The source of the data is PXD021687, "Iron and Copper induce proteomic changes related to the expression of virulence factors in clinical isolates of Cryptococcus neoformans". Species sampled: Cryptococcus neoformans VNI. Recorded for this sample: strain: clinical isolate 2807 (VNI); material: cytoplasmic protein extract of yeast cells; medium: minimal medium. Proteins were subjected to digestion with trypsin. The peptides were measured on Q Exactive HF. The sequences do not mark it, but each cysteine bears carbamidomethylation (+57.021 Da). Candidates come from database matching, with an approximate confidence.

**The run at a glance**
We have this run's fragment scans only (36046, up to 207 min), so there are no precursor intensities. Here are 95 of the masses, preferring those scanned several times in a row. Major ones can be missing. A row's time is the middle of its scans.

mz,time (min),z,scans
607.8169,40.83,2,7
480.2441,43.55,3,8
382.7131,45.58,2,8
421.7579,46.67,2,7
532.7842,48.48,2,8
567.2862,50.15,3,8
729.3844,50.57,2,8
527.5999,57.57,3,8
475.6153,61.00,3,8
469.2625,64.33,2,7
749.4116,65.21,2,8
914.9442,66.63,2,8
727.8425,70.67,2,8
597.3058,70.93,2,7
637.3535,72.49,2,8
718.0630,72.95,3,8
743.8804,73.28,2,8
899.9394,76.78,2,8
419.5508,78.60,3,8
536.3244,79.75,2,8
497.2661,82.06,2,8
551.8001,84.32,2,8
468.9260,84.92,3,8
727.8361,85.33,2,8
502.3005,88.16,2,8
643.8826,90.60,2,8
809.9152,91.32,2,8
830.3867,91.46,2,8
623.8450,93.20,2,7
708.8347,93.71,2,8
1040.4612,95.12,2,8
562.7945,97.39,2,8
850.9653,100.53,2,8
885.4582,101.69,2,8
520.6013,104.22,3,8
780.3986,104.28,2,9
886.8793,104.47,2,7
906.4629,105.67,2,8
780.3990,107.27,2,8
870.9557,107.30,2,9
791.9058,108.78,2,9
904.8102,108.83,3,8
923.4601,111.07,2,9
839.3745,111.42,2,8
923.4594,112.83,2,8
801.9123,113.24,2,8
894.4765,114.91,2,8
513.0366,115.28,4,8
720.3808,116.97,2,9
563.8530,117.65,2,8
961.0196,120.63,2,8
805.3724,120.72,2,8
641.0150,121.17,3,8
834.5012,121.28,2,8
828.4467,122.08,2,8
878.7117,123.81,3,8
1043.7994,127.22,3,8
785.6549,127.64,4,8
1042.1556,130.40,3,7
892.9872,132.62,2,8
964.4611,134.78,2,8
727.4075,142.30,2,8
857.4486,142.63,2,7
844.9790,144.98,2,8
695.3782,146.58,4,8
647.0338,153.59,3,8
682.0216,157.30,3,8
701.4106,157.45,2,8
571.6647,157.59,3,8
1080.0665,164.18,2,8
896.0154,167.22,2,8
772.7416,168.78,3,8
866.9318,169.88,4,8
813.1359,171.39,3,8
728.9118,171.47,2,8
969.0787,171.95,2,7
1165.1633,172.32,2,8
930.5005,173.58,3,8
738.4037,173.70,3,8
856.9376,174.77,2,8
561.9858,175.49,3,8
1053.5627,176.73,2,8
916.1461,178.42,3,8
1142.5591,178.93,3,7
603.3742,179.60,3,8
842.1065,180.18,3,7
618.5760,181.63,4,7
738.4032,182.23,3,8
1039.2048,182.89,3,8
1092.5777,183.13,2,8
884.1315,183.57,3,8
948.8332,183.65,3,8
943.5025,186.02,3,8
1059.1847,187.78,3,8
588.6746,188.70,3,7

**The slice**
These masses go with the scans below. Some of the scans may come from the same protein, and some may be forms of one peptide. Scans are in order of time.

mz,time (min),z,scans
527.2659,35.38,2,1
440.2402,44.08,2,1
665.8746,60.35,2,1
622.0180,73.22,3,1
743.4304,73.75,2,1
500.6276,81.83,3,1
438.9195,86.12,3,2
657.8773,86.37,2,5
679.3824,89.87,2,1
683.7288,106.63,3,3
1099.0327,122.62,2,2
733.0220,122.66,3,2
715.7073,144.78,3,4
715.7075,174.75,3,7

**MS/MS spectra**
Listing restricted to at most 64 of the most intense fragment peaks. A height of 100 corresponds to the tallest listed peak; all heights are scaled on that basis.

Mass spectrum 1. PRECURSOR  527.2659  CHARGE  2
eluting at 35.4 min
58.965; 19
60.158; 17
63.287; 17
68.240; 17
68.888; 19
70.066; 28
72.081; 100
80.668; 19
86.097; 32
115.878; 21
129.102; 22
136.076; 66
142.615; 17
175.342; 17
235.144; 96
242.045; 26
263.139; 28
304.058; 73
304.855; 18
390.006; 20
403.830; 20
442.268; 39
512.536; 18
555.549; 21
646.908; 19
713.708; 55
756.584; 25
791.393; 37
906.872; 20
ID: VYGEYPPTK [highly likely]
Annotated peaks:
  70.066 imm. P
  72.081 imm. V
  129.102 y1-H2O
  136.076 imm. Y
  235.144 a2
  263.139 b2
  442.268 y4
  791.393 y7

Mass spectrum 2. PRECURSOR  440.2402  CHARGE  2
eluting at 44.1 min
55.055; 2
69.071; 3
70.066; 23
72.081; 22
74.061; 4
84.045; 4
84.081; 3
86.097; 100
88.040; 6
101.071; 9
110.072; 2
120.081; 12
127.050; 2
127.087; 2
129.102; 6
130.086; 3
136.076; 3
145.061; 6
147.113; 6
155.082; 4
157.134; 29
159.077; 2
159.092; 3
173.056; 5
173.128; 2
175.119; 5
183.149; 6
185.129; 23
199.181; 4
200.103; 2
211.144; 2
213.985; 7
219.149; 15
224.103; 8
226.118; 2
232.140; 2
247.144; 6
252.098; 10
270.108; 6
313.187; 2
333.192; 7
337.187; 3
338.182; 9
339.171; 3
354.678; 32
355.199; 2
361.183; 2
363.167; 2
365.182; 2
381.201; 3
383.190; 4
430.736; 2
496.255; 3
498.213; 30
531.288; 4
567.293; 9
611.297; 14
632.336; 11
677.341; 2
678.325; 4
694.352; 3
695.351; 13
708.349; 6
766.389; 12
ID: IAQAYWK [almost certain]
Annotated peaks:
  84.045 imm. Q-NH3
  84.081 imm. K-NH3
  86.097 imm. L/I
  101.071 imm. Q
  129.102 y1-H2O
  130.086 y1-NH3
  136.076 imm. Y
  147.113 y1
  157.134 a2
  159.092 imm. W
  185.129 b2
  200.103 int AQ
  313.187 b3
  333.192 y2
  363.167 int QAY
  496.255 y3
  567.293 y4
  678.325 y5-NH3
  695.351 y5
  766.389 y6
Looks chimeric with: DGPLCYR, 2+, precursor 440.70. Ions: b2 173.056, y1 175.119, b3 270.108, y2 338.182, b4 383.190, y3 498.213, y4 611.297, y5 708.349

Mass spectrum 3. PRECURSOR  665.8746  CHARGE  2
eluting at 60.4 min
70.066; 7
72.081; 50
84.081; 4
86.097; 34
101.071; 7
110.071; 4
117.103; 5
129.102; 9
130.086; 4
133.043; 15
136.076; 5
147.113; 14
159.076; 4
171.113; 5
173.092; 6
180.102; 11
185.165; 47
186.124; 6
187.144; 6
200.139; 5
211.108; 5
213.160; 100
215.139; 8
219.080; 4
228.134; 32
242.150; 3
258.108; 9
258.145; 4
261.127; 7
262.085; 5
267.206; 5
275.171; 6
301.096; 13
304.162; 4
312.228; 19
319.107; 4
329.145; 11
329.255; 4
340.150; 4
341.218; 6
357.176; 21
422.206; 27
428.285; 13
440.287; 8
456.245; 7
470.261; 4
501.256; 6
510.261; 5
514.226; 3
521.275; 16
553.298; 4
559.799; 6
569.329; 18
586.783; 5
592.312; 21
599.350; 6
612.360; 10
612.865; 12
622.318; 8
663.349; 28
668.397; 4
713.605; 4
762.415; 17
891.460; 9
ID: VLVQEVAAVM[+15.9949]QK [almost certain]
Annotated peaks:
  72.081 imm. V
  84.081 imm. K-NH3
  86.097 imm. L/I
  101.071 imm. Q
  129.102 y1-H2O
  130.086 y1-NH3
  147.113 y1
  171.113 int VA
  185.165 a2
  200.139 int VQ-CO
  213.160 b2
  228.134 int VQ
  242.150 int VAA
  258.108 int QE
  258.145 y2-NH3
  275.171 y2
  312.228 b3
  341.218 int LVQ
  357.176 int VQE
  422.206 y3
  440.287 b4
  456.245 int VQEV
  470.261 int LVQE
  501.256 y9-H2O++
  510.261 y9++
  521.275 y4
  559.799 y10++
  569.329 b5
  592.312 y5
  599.350 y6-CH4SO
  663.349 y6
  668.397 b6
  762.415 y7
  891.460 y8

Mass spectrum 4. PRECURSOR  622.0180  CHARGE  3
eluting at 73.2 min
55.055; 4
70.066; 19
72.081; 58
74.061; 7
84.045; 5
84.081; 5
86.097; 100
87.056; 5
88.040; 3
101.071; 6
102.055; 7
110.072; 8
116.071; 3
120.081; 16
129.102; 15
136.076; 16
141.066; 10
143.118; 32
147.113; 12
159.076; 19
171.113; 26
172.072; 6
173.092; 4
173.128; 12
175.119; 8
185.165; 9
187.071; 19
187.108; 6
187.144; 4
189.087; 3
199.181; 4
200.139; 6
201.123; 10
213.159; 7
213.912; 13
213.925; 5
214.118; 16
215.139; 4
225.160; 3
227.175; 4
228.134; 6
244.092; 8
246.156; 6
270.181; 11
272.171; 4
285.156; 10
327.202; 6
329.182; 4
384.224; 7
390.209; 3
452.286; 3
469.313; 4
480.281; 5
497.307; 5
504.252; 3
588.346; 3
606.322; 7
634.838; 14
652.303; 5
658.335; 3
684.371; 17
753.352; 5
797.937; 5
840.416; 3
ID: GIVNIVSTQVHQTGGVVR [highly likely]
Annotated peaks:
  72.081 imm. V
  74.061 imm. T
  84.045 imm. Q-NH3
  86.097 imm. L/I
  87.056 imm. N
  101.071 imm. Q
  110.072 imm. H
  141.066 int TG-H2O
  143.118 a2
  159.076 int TG
  171.113 b2
  175.119 y1
  185.165 int IV-CO
  187.108 int VS
  189.087 int ST
  200.139 int NI-CO
  213.159 int IV
  214.118 int VN
  228.134 int NI
  270.181 b3
  327.202 int IVN
  329.182 int TQV
  384.224 b4
  469.313 a5
  480.281 b5-NH3
  497.307 b5
  588.346 y6
  634.838 y12++
  684.371 y13++
  797.937 y15++

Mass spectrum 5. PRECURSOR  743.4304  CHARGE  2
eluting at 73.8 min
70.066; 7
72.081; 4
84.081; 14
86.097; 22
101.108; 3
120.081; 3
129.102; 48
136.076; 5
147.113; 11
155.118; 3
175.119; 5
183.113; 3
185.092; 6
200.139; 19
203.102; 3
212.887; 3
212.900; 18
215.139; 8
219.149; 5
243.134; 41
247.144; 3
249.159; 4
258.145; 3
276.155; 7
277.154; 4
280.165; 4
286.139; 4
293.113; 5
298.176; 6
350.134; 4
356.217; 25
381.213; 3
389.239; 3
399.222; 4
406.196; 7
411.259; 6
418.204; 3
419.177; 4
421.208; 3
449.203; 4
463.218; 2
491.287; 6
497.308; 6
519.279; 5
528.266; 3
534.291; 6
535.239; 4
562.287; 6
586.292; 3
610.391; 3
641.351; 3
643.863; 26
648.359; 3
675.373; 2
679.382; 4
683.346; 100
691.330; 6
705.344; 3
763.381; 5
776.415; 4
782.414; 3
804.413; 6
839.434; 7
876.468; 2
ID: KAPSILLDTSALEK [almost certain]
Annotated peaks:
  70.066 imm. P
  84.081 imm. K-NH3
  86.097 imm. L/I
  101.108 a1
  129.102 y1-H2O
  147.113 y1
  183.113 b2-NH3
  200.139 b2
  258.145 y2-H2O
  276.155 y2
  280.165 b3-NH3
  298.176 int PSI
  389.239 y3
  411.259 int PSIL
  497.308 b5
  610.391 b6
  643.863 y12++
  648.359 y6
  679.382 y13++
  763.381 y7
  876.468 y8
Looks chimeric with: LELYEGVPPAQDR, 2+, precursor 743.88. Ions: y1 175.119, b2 243.134, b3 356.217, y3 418.204, b4 519.279, y5 586.292, y6 683.346, b6 705.344, y7 782.414, b7 804.413, y8 839.434

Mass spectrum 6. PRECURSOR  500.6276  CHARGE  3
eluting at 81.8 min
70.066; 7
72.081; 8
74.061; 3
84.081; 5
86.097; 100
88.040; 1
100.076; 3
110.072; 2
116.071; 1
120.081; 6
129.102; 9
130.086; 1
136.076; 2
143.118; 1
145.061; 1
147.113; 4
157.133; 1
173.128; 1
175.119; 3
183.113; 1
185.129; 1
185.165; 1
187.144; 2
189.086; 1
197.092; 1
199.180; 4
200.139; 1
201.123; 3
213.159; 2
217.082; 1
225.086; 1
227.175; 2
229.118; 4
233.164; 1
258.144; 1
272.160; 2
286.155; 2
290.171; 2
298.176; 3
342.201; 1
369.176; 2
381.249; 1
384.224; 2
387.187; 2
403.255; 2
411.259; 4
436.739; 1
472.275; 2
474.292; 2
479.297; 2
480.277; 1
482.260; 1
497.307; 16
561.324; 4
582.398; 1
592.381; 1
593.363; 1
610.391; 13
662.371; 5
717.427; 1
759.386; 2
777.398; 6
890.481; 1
Against scan 5, this peptide measures about 14.01 Da heavier. Shared peaks include scan 5's b2, b5, b6 and y1. Shifted by that mass: that scan's y2 to 290.171, y3 to 403.255, y6 to 662.371, y7 to 777.398, y8 to 890.481.
ID: KAPSILLDTSALE[+14.0157]K [highly likely]
Annotated peaks:
  70.066 imm. P
  74.061 y1++
  84.081 imm. K-NH3
  86.097 imm. L/I
  88.040 imm. D
  129.102 y1-H2O
  130.086 y1-NH3
  147.113 y1
  157.133 int AL-CO
  173.128 int SI-CO
  183.113 b2-NH3
  185.129 int AL
  189.086 int TS
  199.180 int IL-CO
  200.139 b2
  201.123 int SI
  217.082 int DT
  227.175 int IL
  229.118 int LD
  272.160 y2-H2O
  290.171 y2
  298.176 int PSI
  342.201 int LLD
  384.224 b4
  403.255 y3
  411.259 int PSIL
  436.739 y8-H2O++
  474.292 y4
  479.297 b5-H2O
  480.277 b5-NH3
  497.307 b5
  561.324 y5
  582.398 a6
  592.381 b6-H2O
  593.363 b6-NH3
  610.391 b6
  662.371 y6
  759.386 y7-H2O
  777.398 y7
  890.481 y8

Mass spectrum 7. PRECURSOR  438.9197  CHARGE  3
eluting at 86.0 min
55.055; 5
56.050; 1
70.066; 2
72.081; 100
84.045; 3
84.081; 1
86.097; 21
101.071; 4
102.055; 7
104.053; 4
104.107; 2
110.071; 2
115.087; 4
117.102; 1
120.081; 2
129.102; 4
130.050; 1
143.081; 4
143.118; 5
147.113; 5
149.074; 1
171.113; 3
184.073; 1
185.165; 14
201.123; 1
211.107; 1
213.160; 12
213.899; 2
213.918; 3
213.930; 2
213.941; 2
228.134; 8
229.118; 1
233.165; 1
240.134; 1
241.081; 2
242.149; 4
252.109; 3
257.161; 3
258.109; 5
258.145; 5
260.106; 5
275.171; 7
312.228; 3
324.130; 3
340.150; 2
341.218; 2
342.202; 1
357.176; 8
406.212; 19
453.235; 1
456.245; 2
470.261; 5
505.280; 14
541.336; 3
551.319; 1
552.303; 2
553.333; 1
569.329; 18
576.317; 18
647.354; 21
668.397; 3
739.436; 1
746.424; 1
Against scan 3, the neutral mass is about 16.00 Da lighter. Shared peaks include scan 3's b2, b3, b5, b6, y1 and y2. Moved by the same mass: that scan's y3 to 406.212, y4 to 505.280, y5 to 576.317, y6 to 647.354, y7 to 746.424.
ID: VLVQEVAAVMQK [almost certain]
Annotated peaks:
  72.081 imm. V
  84.045 imm. E-H2O
  84.081 imm. K-NH3
  86.097 imm. L/I
  101.071 imm. Q
  102.055 imm. E
  104.053 imm. M
  115.087 int AA-CO
  129.102 y1-H2O
  143.081 int AA
  143.118 int VA-CO
  147.113 y1
  171.113 int VA
  185.165 a2
  201.123 int EV-CO
  211.107 int EV-H2O
  213.160 b2
  228.134 int VQ
  229.118 int EV
  242.149 int VAA
  257.161 y2-H2O
  258.109 int QE
  258.145 y2-NH3
  260.106 int MQ
  275.171 y2
  312.228 b3
  341.218 int LVQ
  357.176 int VQE
  406.212 y3
  456.245 int VQEV
  470.261 int LVQE
  505.280 y4
  541.336 a5
  551.319 b5-H2O
  552.303 b5-NH3
  569.329 b5
  576.317 y5
  647.354 y6
  668.397 b6
  739.436 b7
  746.424 y7

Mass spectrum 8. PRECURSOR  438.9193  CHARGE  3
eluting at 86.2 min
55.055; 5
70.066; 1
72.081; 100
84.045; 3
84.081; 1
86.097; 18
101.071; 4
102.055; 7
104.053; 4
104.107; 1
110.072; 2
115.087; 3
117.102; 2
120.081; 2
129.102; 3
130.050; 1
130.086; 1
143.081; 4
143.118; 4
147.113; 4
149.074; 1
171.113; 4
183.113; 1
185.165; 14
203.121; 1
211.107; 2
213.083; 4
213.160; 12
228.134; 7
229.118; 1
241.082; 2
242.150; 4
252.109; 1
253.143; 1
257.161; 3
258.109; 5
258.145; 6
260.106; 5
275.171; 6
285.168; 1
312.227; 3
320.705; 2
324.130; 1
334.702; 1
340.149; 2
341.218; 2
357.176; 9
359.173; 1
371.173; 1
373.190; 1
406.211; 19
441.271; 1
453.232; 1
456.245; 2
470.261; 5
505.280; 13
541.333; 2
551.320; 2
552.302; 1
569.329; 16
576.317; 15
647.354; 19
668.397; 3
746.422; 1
The same precursor as scan 7 and at about the same time. Shared peaks include scan 7's b6, y1, y2, y3, y4, y5, y6 and y7.
ID: VLVQEVAAVMQK [almost certain]
Annotated peaks:
  72.081 imm. V
  84.045 imm. E-H2O
  84.081 imm. K-NH3
  86.097 imm. L/I
  101.071 imm. Q
  102.055 imm. E
  104.053 imm. M
  115.087 int AA-CO
  129.102 y1-H2O
  130.086 y1-NH3
  143.081 int AA
  143.118 int VA-CO
  147.113 y1
  171.113 int VA
  185.165 a2
  211.107 int EV-H2O
  213.160 b2
  228.134 int VQ
  229.118 int EV
  242.150 int VAA
  253.143 y4++
  257.161 y2-H2O
  258.109 int QE
  258.145 y2-NH3
  260.106 int MQ
  275.171 y2
  312.227 b3
  341.218 int LVQ
  357.176 int VQE
  359.173 int VMQ
  373.190 int AAVM
  406.211 y3
  456.245 int VQEV
  470.261 int LVQE
  505.280 y4
  541.333 a5
  551.320 b5-H2O
  552.302 b5-NH3
  569.329 b5
  576.317 y5
  647.354 y6
  668.397 b6
  746.422 y7

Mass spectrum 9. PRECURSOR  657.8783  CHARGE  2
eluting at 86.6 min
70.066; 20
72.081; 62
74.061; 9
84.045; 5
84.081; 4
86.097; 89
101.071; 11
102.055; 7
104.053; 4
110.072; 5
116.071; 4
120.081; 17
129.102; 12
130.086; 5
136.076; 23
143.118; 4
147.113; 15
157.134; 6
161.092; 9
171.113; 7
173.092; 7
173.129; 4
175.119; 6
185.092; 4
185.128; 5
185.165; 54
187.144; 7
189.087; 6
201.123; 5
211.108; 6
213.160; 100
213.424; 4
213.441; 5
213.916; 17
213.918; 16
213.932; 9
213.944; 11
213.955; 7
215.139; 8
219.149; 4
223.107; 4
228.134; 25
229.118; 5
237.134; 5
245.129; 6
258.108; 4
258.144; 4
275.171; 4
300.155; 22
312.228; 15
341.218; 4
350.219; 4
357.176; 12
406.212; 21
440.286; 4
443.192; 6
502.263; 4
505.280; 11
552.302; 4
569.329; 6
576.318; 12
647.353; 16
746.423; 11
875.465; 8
Same neutral mass as scan 7, at another charge. The peaks in common include that scan's b5, y1, y2, y3, y4, y5, y6 and y7.
ID: VLVQEVAAVMQK [almost certain]
Annotated peaks:
  72.081 imm. V
  84.045 imm. E-H2O
  84.081 imm. K-NH3
  86.097 imm. L/I
  101.071 imm. Q
  102.055 imm. E
  104.053 imm. M
  129.102 y1-H2O
  130.086 y1-NH3
  143.118 int VA-CO
  147.113 y1
  171.113 int VA
  185.165 a2
  201.123 int EV-CO
  211.108 int EV-H2O
  213.160 b2
  228.134 int VQ
  229.118 int EV
  258.108 int QE
  258.144 y2-NH3
  275.171 y2
  300.155 int EVA
  312.228 b3
  341.218 int LVQ
  357.176 int VQE
  406.212 y3
  440.286 b4
  502.263 y9++
  505.280 y4
  552.302 b5-NH3
  569.329 b5
  576.318 y5
  647.353 y6
  746.423 y7
  875.465 y8

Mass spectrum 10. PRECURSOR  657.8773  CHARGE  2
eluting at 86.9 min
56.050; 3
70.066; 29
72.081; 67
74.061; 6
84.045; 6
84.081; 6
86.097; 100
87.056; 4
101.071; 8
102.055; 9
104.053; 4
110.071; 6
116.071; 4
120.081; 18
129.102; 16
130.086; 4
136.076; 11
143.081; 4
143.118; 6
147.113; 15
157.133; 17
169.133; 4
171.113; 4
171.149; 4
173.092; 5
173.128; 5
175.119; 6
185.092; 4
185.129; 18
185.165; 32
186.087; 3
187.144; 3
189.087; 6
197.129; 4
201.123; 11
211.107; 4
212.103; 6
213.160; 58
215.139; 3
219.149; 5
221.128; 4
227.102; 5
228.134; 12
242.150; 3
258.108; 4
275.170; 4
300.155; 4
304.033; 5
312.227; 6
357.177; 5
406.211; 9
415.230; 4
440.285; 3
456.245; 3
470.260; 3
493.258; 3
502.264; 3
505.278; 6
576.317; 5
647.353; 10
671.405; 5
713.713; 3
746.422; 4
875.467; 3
Same precursor as scan 9 and at about the same time. Recurring here: scan 9's y2, y3, y4, y5, y6, y7, y8 and y9++.
ID: VLVQEVAAVMQK [almost certain]
Annotated peaks:
  72.081 imm. V
  84.045 imm. E-H2O
  84.081 imm. K-NH3
  86.097 imm. L/I
  101.071 imm. Q
  102.055 imm. E
  104.053 imm. M
  129.102 y1-H2O
  130.086 y1-NH3
  143.081 int AA
  143.118 int VA-CO
  147.113 y1
  171.113 int VA
  185.165 a2
  213.160 b2
  228.134 int VQ
  242.150 int VAA
  258.108 int QE
  275.170 y2
  300.155 int EVA
  312.227 b3
  357.177 int VQE
  406.211 y3
  440.285 b4
  456.245 int VQEV
  470.260 int LVQE
  493.258 y9-H2O++
  502.264 y9++
  505.278 y4
  576.317 y5
  647.353 y6
  746.422 y7
  875.467 y8

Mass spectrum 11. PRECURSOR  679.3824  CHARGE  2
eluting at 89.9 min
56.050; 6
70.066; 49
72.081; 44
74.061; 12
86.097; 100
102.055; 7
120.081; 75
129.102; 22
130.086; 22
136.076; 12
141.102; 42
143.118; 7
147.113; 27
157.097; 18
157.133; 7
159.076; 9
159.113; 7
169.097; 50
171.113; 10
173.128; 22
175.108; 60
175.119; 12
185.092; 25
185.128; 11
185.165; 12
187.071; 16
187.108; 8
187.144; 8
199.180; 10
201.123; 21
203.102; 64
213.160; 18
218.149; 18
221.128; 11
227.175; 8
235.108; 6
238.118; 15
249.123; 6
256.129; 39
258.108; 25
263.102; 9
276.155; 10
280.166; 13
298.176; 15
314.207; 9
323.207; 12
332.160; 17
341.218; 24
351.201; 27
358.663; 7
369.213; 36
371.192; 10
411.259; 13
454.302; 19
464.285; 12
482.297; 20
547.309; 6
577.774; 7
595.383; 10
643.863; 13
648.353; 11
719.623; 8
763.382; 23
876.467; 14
Against scan 5, this peptide measures about 128.10 Da lighter. The peaks in common include that scan's y1, y2, y6, y7, y8 and y12++. Shifted by that mass: that scan's b5 to 369.213 (b4 here), b6 to 482.297 (b5 here).
ID: APSILLDTSALEK [almost certain]
Annotated peaks:
  70.066 imm. P
  74.061 imm. T
  86.097 imm. L/I
  102.055 imm. E
  129.102 y1-H2O
  130.086 y1-NH3
  141.102 a2
  147.113 y1
  157.097 int PS-CO
  157.133 int AL-CO
  159.076 int SA
  169.097 b2
  173.128 int SI-CO
  185.092 int PS
  185.128 int AL
  199.180 int IL-CO
  201.123 int SI
  227.175 int IL
  238.118 b3-H2O
  256.129 b3
  276.155 y2
  280.166 int PSI-H2O
  298.176 int PSI
  314.207 int SIL
  341.218 a4
  351.201 b4-H2O
  369.213 b4
  411.259 int PSIL
  454.302 a5
  464.285 b5-H2O
  482.297 b5
  547.309 y5
  595.383 b6
  643.863 y12++
  648.353 y6
  763.382 y7
  876.467 y8

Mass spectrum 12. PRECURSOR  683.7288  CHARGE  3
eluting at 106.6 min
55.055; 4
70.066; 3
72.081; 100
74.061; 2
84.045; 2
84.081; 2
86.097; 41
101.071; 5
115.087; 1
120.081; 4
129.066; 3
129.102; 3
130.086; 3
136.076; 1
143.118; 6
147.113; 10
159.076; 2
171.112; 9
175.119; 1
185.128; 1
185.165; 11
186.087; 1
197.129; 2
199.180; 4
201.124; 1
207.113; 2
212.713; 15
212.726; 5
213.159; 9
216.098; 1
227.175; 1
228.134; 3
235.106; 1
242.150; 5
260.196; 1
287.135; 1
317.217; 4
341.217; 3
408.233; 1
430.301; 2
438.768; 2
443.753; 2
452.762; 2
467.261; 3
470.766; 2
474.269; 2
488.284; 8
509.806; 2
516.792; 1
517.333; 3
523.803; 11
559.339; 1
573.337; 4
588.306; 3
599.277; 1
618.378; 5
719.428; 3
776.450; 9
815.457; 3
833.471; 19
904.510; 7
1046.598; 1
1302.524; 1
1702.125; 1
ID: LVQIEHALAAVAGGTTSLGIK [almost certain]
Annotated peaks:
  72.081 imm. V
  74.061 y1++
  84.045 imm. E-H2O
  84.081 imm. K-NH3
  86.097 imm. L/I
  101.071 imm. Q
  129.066 int AG
  129.102 y1-H2O
  130.086 y1-NH3
  143.118 int AV-CO
  147.113 y1
  159.076 int GT
  171.112 int AV
  185.128 int AL
  185.165 a2
  186.087 int AGG
  201.124 int SL
  213.159 b2
  216.098 int GGT
  228.134 int VQ
  242.150 int QI
  260.196 y2
  287.135 int AGGT
  317.217 y3
  341.217 b3
  408.233 y9-H2O++
  430.301 y4
  452.762 b8++
  488.284 b9++
  517.333 y5
  523.803 b10++
  573.337 b11++
  618.378 y6
  719.428 y7
  776.450 y8
  815.457 y9-H2O
  833.471 y9
  1046.598 b10

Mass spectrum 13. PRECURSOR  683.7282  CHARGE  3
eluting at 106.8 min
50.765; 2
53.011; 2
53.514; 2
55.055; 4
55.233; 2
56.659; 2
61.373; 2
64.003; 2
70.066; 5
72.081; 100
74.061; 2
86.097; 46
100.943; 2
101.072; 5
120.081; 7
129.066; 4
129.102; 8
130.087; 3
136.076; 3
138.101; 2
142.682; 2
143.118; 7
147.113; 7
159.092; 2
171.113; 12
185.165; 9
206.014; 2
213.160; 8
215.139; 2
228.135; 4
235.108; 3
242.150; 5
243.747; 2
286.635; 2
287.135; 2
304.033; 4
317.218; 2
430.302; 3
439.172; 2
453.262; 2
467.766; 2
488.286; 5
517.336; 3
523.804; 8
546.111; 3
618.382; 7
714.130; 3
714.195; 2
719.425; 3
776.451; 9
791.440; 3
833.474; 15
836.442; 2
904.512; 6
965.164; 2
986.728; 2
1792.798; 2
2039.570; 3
Same precursor as scan 12 and at about the same time. Shared peaks include that scan's y1++, y3, y4, y5, y6, y7, y8 and y9.
ID: LVQIEHALAAVAGGTTSLGIK [almost certain]
Annotated peaks:
  72.081 imm. V
  74.061 y1++
  86.097 imm. L/I
  101.072 imm. Q
  129.066 int AG
  129.102 y1-H2O
  130.087 y1-NH3
  143.118 int AV-CO
  147.113 y1
  171.113 int AV
  185.165 a2
  213.160 b2
  228.135 int VQ
  242.150 int QI
  287.135 int AGGT
  317.218 y3
  430.302 y4
  488.286 b9++
  517.336 y5
  523.804 b10++
  618.382 y6
  719.425 y7
  776.451 y8
  791.440 b7
  833.474 y9

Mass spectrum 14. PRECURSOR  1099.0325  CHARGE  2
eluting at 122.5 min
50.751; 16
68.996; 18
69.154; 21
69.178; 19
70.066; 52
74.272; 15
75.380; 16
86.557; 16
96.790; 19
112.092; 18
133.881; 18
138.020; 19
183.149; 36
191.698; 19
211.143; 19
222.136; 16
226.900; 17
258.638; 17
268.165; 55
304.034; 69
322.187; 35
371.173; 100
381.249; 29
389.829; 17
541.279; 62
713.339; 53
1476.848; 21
ID: VAPICPNIGFVYSGMGPDFR [about even]
Annotated peaks:
  70.066 imm. P
  268.165 b3
  322.187 y2
  371.173 int PIC
  381.249 b4
  541.279 b5

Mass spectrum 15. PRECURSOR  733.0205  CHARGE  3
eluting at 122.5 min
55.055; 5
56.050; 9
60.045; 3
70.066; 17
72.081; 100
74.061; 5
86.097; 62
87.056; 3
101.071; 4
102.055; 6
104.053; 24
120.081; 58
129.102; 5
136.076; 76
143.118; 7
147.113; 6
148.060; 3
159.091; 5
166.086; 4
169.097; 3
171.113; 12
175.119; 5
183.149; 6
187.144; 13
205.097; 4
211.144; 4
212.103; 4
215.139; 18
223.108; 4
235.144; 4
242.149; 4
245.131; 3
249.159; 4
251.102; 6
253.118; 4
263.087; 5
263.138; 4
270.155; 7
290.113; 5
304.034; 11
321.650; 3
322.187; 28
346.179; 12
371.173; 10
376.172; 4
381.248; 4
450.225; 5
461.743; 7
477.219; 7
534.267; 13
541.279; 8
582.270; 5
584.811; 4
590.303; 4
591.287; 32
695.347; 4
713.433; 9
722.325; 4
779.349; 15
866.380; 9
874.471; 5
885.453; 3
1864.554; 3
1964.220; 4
ID: VAPICPNIGFVYSGMGPDFR [almost certain]
Annotated peaks:
  60.045 imm. S
  70.066 imm. P
  72.081 imm. V
  86.097 imm. L/I
  87.056 imm. N
  104.053 imm. M
  120.081 imm. F
  136.076 imm. Y
  143.118 a2
  169.097 int AP
  171.113 b2
  175.119 y1
  183.149 int PI-CO
  205.097 int GF
  211.144 int PI
  212.103 int PN
  223.108 int YS-CO
  235.144 int VY-CO
  251.102 int YS
  263.138 int VY
  322.187 y2
  371.173 int PIC
  381.248 b4
  534.267 y4
  541.279 b5
  582.270 int PICPN
  591.287 y5
  722.325 y6
  779.349 y7
  866.380 y8

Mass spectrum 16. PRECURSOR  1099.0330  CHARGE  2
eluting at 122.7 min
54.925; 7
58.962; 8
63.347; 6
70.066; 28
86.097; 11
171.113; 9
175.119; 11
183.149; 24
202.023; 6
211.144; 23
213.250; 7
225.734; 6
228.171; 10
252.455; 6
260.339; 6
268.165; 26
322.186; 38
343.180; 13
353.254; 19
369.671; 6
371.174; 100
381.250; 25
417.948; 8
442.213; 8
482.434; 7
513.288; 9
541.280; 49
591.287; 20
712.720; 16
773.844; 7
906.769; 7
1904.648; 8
Same neutral mass as scan 15, at another charge and at about the same time. Shared peaks include that scan's b2, b4, b5, y1, y2 and y5.
ID: VAPICPNIGFVYSGMGPDFR [highly likely]
Annotated peaks:
  70.066 imm. P
  86.097 imm. L/I
  171.113 b2
  175.119 y1
  183.149 int PI-CO
  211.144 int PI
  268.165 b3
  322.186 y2
  353.254 a4
  371.174 int PIC
  381.250 b4
  442.213 int APIC
  513.288 a5
  541.280 b5
  591.287 y5

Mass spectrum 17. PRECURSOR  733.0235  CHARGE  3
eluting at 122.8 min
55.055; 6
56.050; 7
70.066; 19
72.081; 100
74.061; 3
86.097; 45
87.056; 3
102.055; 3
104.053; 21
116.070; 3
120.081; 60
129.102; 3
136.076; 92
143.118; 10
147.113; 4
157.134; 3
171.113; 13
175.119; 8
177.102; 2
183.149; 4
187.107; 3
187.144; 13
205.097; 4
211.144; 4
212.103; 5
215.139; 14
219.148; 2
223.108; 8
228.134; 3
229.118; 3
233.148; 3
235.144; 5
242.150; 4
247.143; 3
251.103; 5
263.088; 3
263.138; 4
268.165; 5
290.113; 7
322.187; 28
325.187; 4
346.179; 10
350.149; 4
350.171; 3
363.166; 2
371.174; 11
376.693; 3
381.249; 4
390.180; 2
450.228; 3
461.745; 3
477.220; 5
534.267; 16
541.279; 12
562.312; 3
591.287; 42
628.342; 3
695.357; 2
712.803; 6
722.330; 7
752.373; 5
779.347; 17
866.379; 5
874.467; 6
The same neutral mass as scan 16, in a different charge state and at about the same time. Recurring here: that scan's b2, b3, b4, b5, y1, y2 and y5.
ID: VAPICPNIGFVYSGMGPDFR [almost certain]
Annotated peaks:
  70.066 imm. P
  72.081 imm. V
  86.097 imm. L/I
  87.056 imm. N
  104.053 imm. M
  120.081 imm. F
  136.076 imm. Y
  143.118 a2
  171.113 b2
  175.119 y1
  177.102 int GF-CO
  183.149 int PI-CO
  205.097 int GF
  211.144 int PI
  212.103 int PN
  219.148 int FV-CO
  223.108 int YS-CO
  228.134 int NI
  235.144 int VY-CO
  247.143 int FV
  251.103 int YS
  263.138 int VY
  268.165 b3
  322.187 y2
  325.187 int PNI
  350.171 int VYS
  371.174 int PIC
  381.249 b4
  390.180 y7++
  534.267 y4
  541.279 b5
  591.287 y5
  628.342 int PNIGFV
  695.357 int PICPNI
  722.330 y6
  752.373 b7
  779.347 y7
  866.379 y8

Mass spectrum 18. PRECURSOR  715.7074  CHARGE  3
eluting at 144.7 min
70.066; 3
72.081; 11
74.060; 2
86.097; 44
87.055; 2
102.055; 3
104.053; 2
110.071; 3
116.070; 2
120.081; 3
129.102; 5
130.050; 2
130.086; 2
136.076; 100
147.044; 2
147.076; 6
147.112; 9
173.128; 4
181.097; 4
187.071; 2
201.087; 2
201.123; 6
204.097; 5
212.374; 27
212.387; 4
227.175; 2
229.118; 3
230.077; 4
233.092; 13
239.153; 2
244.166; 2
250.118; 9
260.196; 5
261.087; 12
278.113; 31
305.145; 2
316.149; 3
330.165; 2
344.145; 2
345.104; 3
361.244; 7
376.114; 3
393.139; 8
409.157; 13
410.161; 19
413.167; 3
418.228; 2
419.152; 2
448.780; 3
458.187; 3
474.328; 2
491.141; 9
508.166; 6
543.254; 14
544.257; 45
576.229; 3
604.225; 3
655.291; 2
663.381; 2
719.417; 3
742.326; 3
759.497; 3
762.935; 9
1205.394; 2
ID: YNDDLSLEDAIHTALLTLK [almost certain]
Annotated peaks:
  74.060 y1++
  86.097 imm. L/I
  87.055 imm. N
  102.055 imm. E
  110.071 imm. H
  129.102 y1-H2O
  130.086 y1-NH3
  136.076 imm. Y
  147.112 y1
  173.128 int LS-CO
  187.071 int DA
  201.123 int LS
  227.175 int LL
  229.118 int DL
  230.077 int ND
  250.118 a2
  260.196 y2
  261.087 b2-NH3
  278.113 b2
  316.149 int DLS
  330.165 int SLE
  344.145 int DDL
  345.104 int NDD
  361.244 y3
  376.114 b3-NH3
  393.139 b3
  448.780 y8++
  458.187 int NDDL
  474.328 y4
  491.141 b4-NH3
  508.166 b4
  604.225 b5-NH3
  719.417 y13++
  759.497 y7
  762.935 y14++

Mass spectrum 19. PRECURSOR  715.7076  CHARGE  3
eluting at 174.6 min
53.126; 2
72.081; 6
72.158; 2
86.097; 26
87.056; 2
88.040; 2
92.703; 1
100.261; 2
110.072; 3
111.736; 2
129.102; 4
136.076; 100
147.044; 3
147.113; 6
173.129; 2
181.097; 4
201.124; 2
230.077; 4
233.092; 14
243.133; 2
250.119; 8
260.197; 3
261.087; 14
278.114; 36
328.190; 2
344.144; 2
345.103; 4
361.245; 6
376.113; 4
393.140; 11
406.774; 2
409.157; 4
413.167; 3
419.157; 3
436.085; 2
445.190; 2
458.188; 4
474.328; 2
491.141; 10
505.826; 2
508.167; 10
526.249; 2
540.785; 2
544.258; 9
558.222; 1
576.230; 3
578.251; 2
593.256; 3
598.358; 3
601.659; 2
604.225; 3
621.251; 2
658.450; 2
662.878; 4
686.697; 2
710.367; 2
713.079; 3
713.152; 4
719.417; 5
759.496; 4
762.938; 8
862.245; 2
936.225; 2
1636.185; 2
The same precursor as scan 18, but 30 min later. Recurring here: that scan's b4, y1, y2, y3, y4, y7, y13++ and y14++.
ID: YNDDLSLEDAIHTALLTLK [almost certain]
Annotated peaks:
  86.097 imm. L/I
  87.056 imm. N
  88.040 imm. D
  110.072 imm. H
  129.102 y1-H2O
  136.076 imm. Y
  147.113 y1
  173.129 int LS-CO
  201.124 int LS
  230.077 int ND
  243.133 int LE
  250.119 a2
  260.197 y2
  261.087 b2-NH3
  278.114 b2
  344.144 int DDL
  345.103 int NDD
  361.245 y3
  376.113 b3-NH3
  393.140 b3
  445.190 int SLED
  458.188 int NDDL
  474.328 y4
  491.141 b4-NH3
  508.167 b4
  593.256 a5
  598.358 y11++
  604.225 b5-NH3
  621.251 b5
  658.450 y6
  662.878 y12++
  719.417 y13++
  759.496 y7
  762.938 y14++

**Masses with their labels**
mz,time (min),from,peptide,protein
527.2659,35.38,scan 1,VYGEYPPTK,Proteasome subunit alpha type (J9VJ64)
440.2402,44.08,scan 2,IAQAYWK,Proteasome subunit alpha type (J9VJ64)
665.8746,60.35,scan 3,VLVQEVAAVM[+15.9949]QK,Proteasome subunit alpha type (J9VJ64)
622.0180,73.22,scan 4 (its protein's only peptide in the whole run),GIVNIVSTQVHQTGGVVR,Small subunit ribosomal protein S6 (J9VN51) (rests on one peptide)
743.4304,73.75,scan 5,KAPSILLDTSALEK,Proteasome subunit alpha type (J9VJ64)
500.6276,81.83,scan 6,KAPSILLDTSALE[+14.0157]K,Proteasome subunit alpha type (J9VJ64)
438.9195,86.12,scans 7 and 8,VLVQEVAAVMQK,Proteasome subunit alpha type (J9VJ64)
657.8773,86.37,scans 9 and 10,VLVQEVAAVMQK,Proteasome subunit alpha type (J9VJ64)
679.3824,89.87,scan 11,APSILLDTSALEK,Proteasome subunit alpha type (J9VJ64)
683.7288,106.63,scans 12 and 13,LVQIEHALAAVAGGTTSLGIK,Proteasome subunit alpha type (J9VJ64)
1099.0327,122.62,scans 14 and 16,VAPICPNIGFVYSGMGPDFR,Proteasome subunit alpha type (J9VJ64)
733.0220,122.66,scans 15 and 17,VAPICPNIGFVYSGMGPDFR,Proteasome subunit alpha type (J9VJ64)
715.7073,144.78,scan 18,YNDDLSLEDAIHTALLTLK,Proteasome subunit alpha type (J9VJ64)
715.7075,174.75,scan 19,YNDDLSLEDAIHTALLTLK,Proteasome subunit alpha type (J9VJ64)

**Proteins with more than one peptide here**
- Scans 1, 2, 3, 5, 6, 7, 8, 9, 10, 11, 12, 13, 15, 16, 17, 18 and 19: 8 peptides of Proteasome subunit alpha type (CNAG_03941, J9VJ64). These scans cover residues 23-43, 55-88, 97-124 and 183-201 of its 252 residues. Scan 14 may belong here too.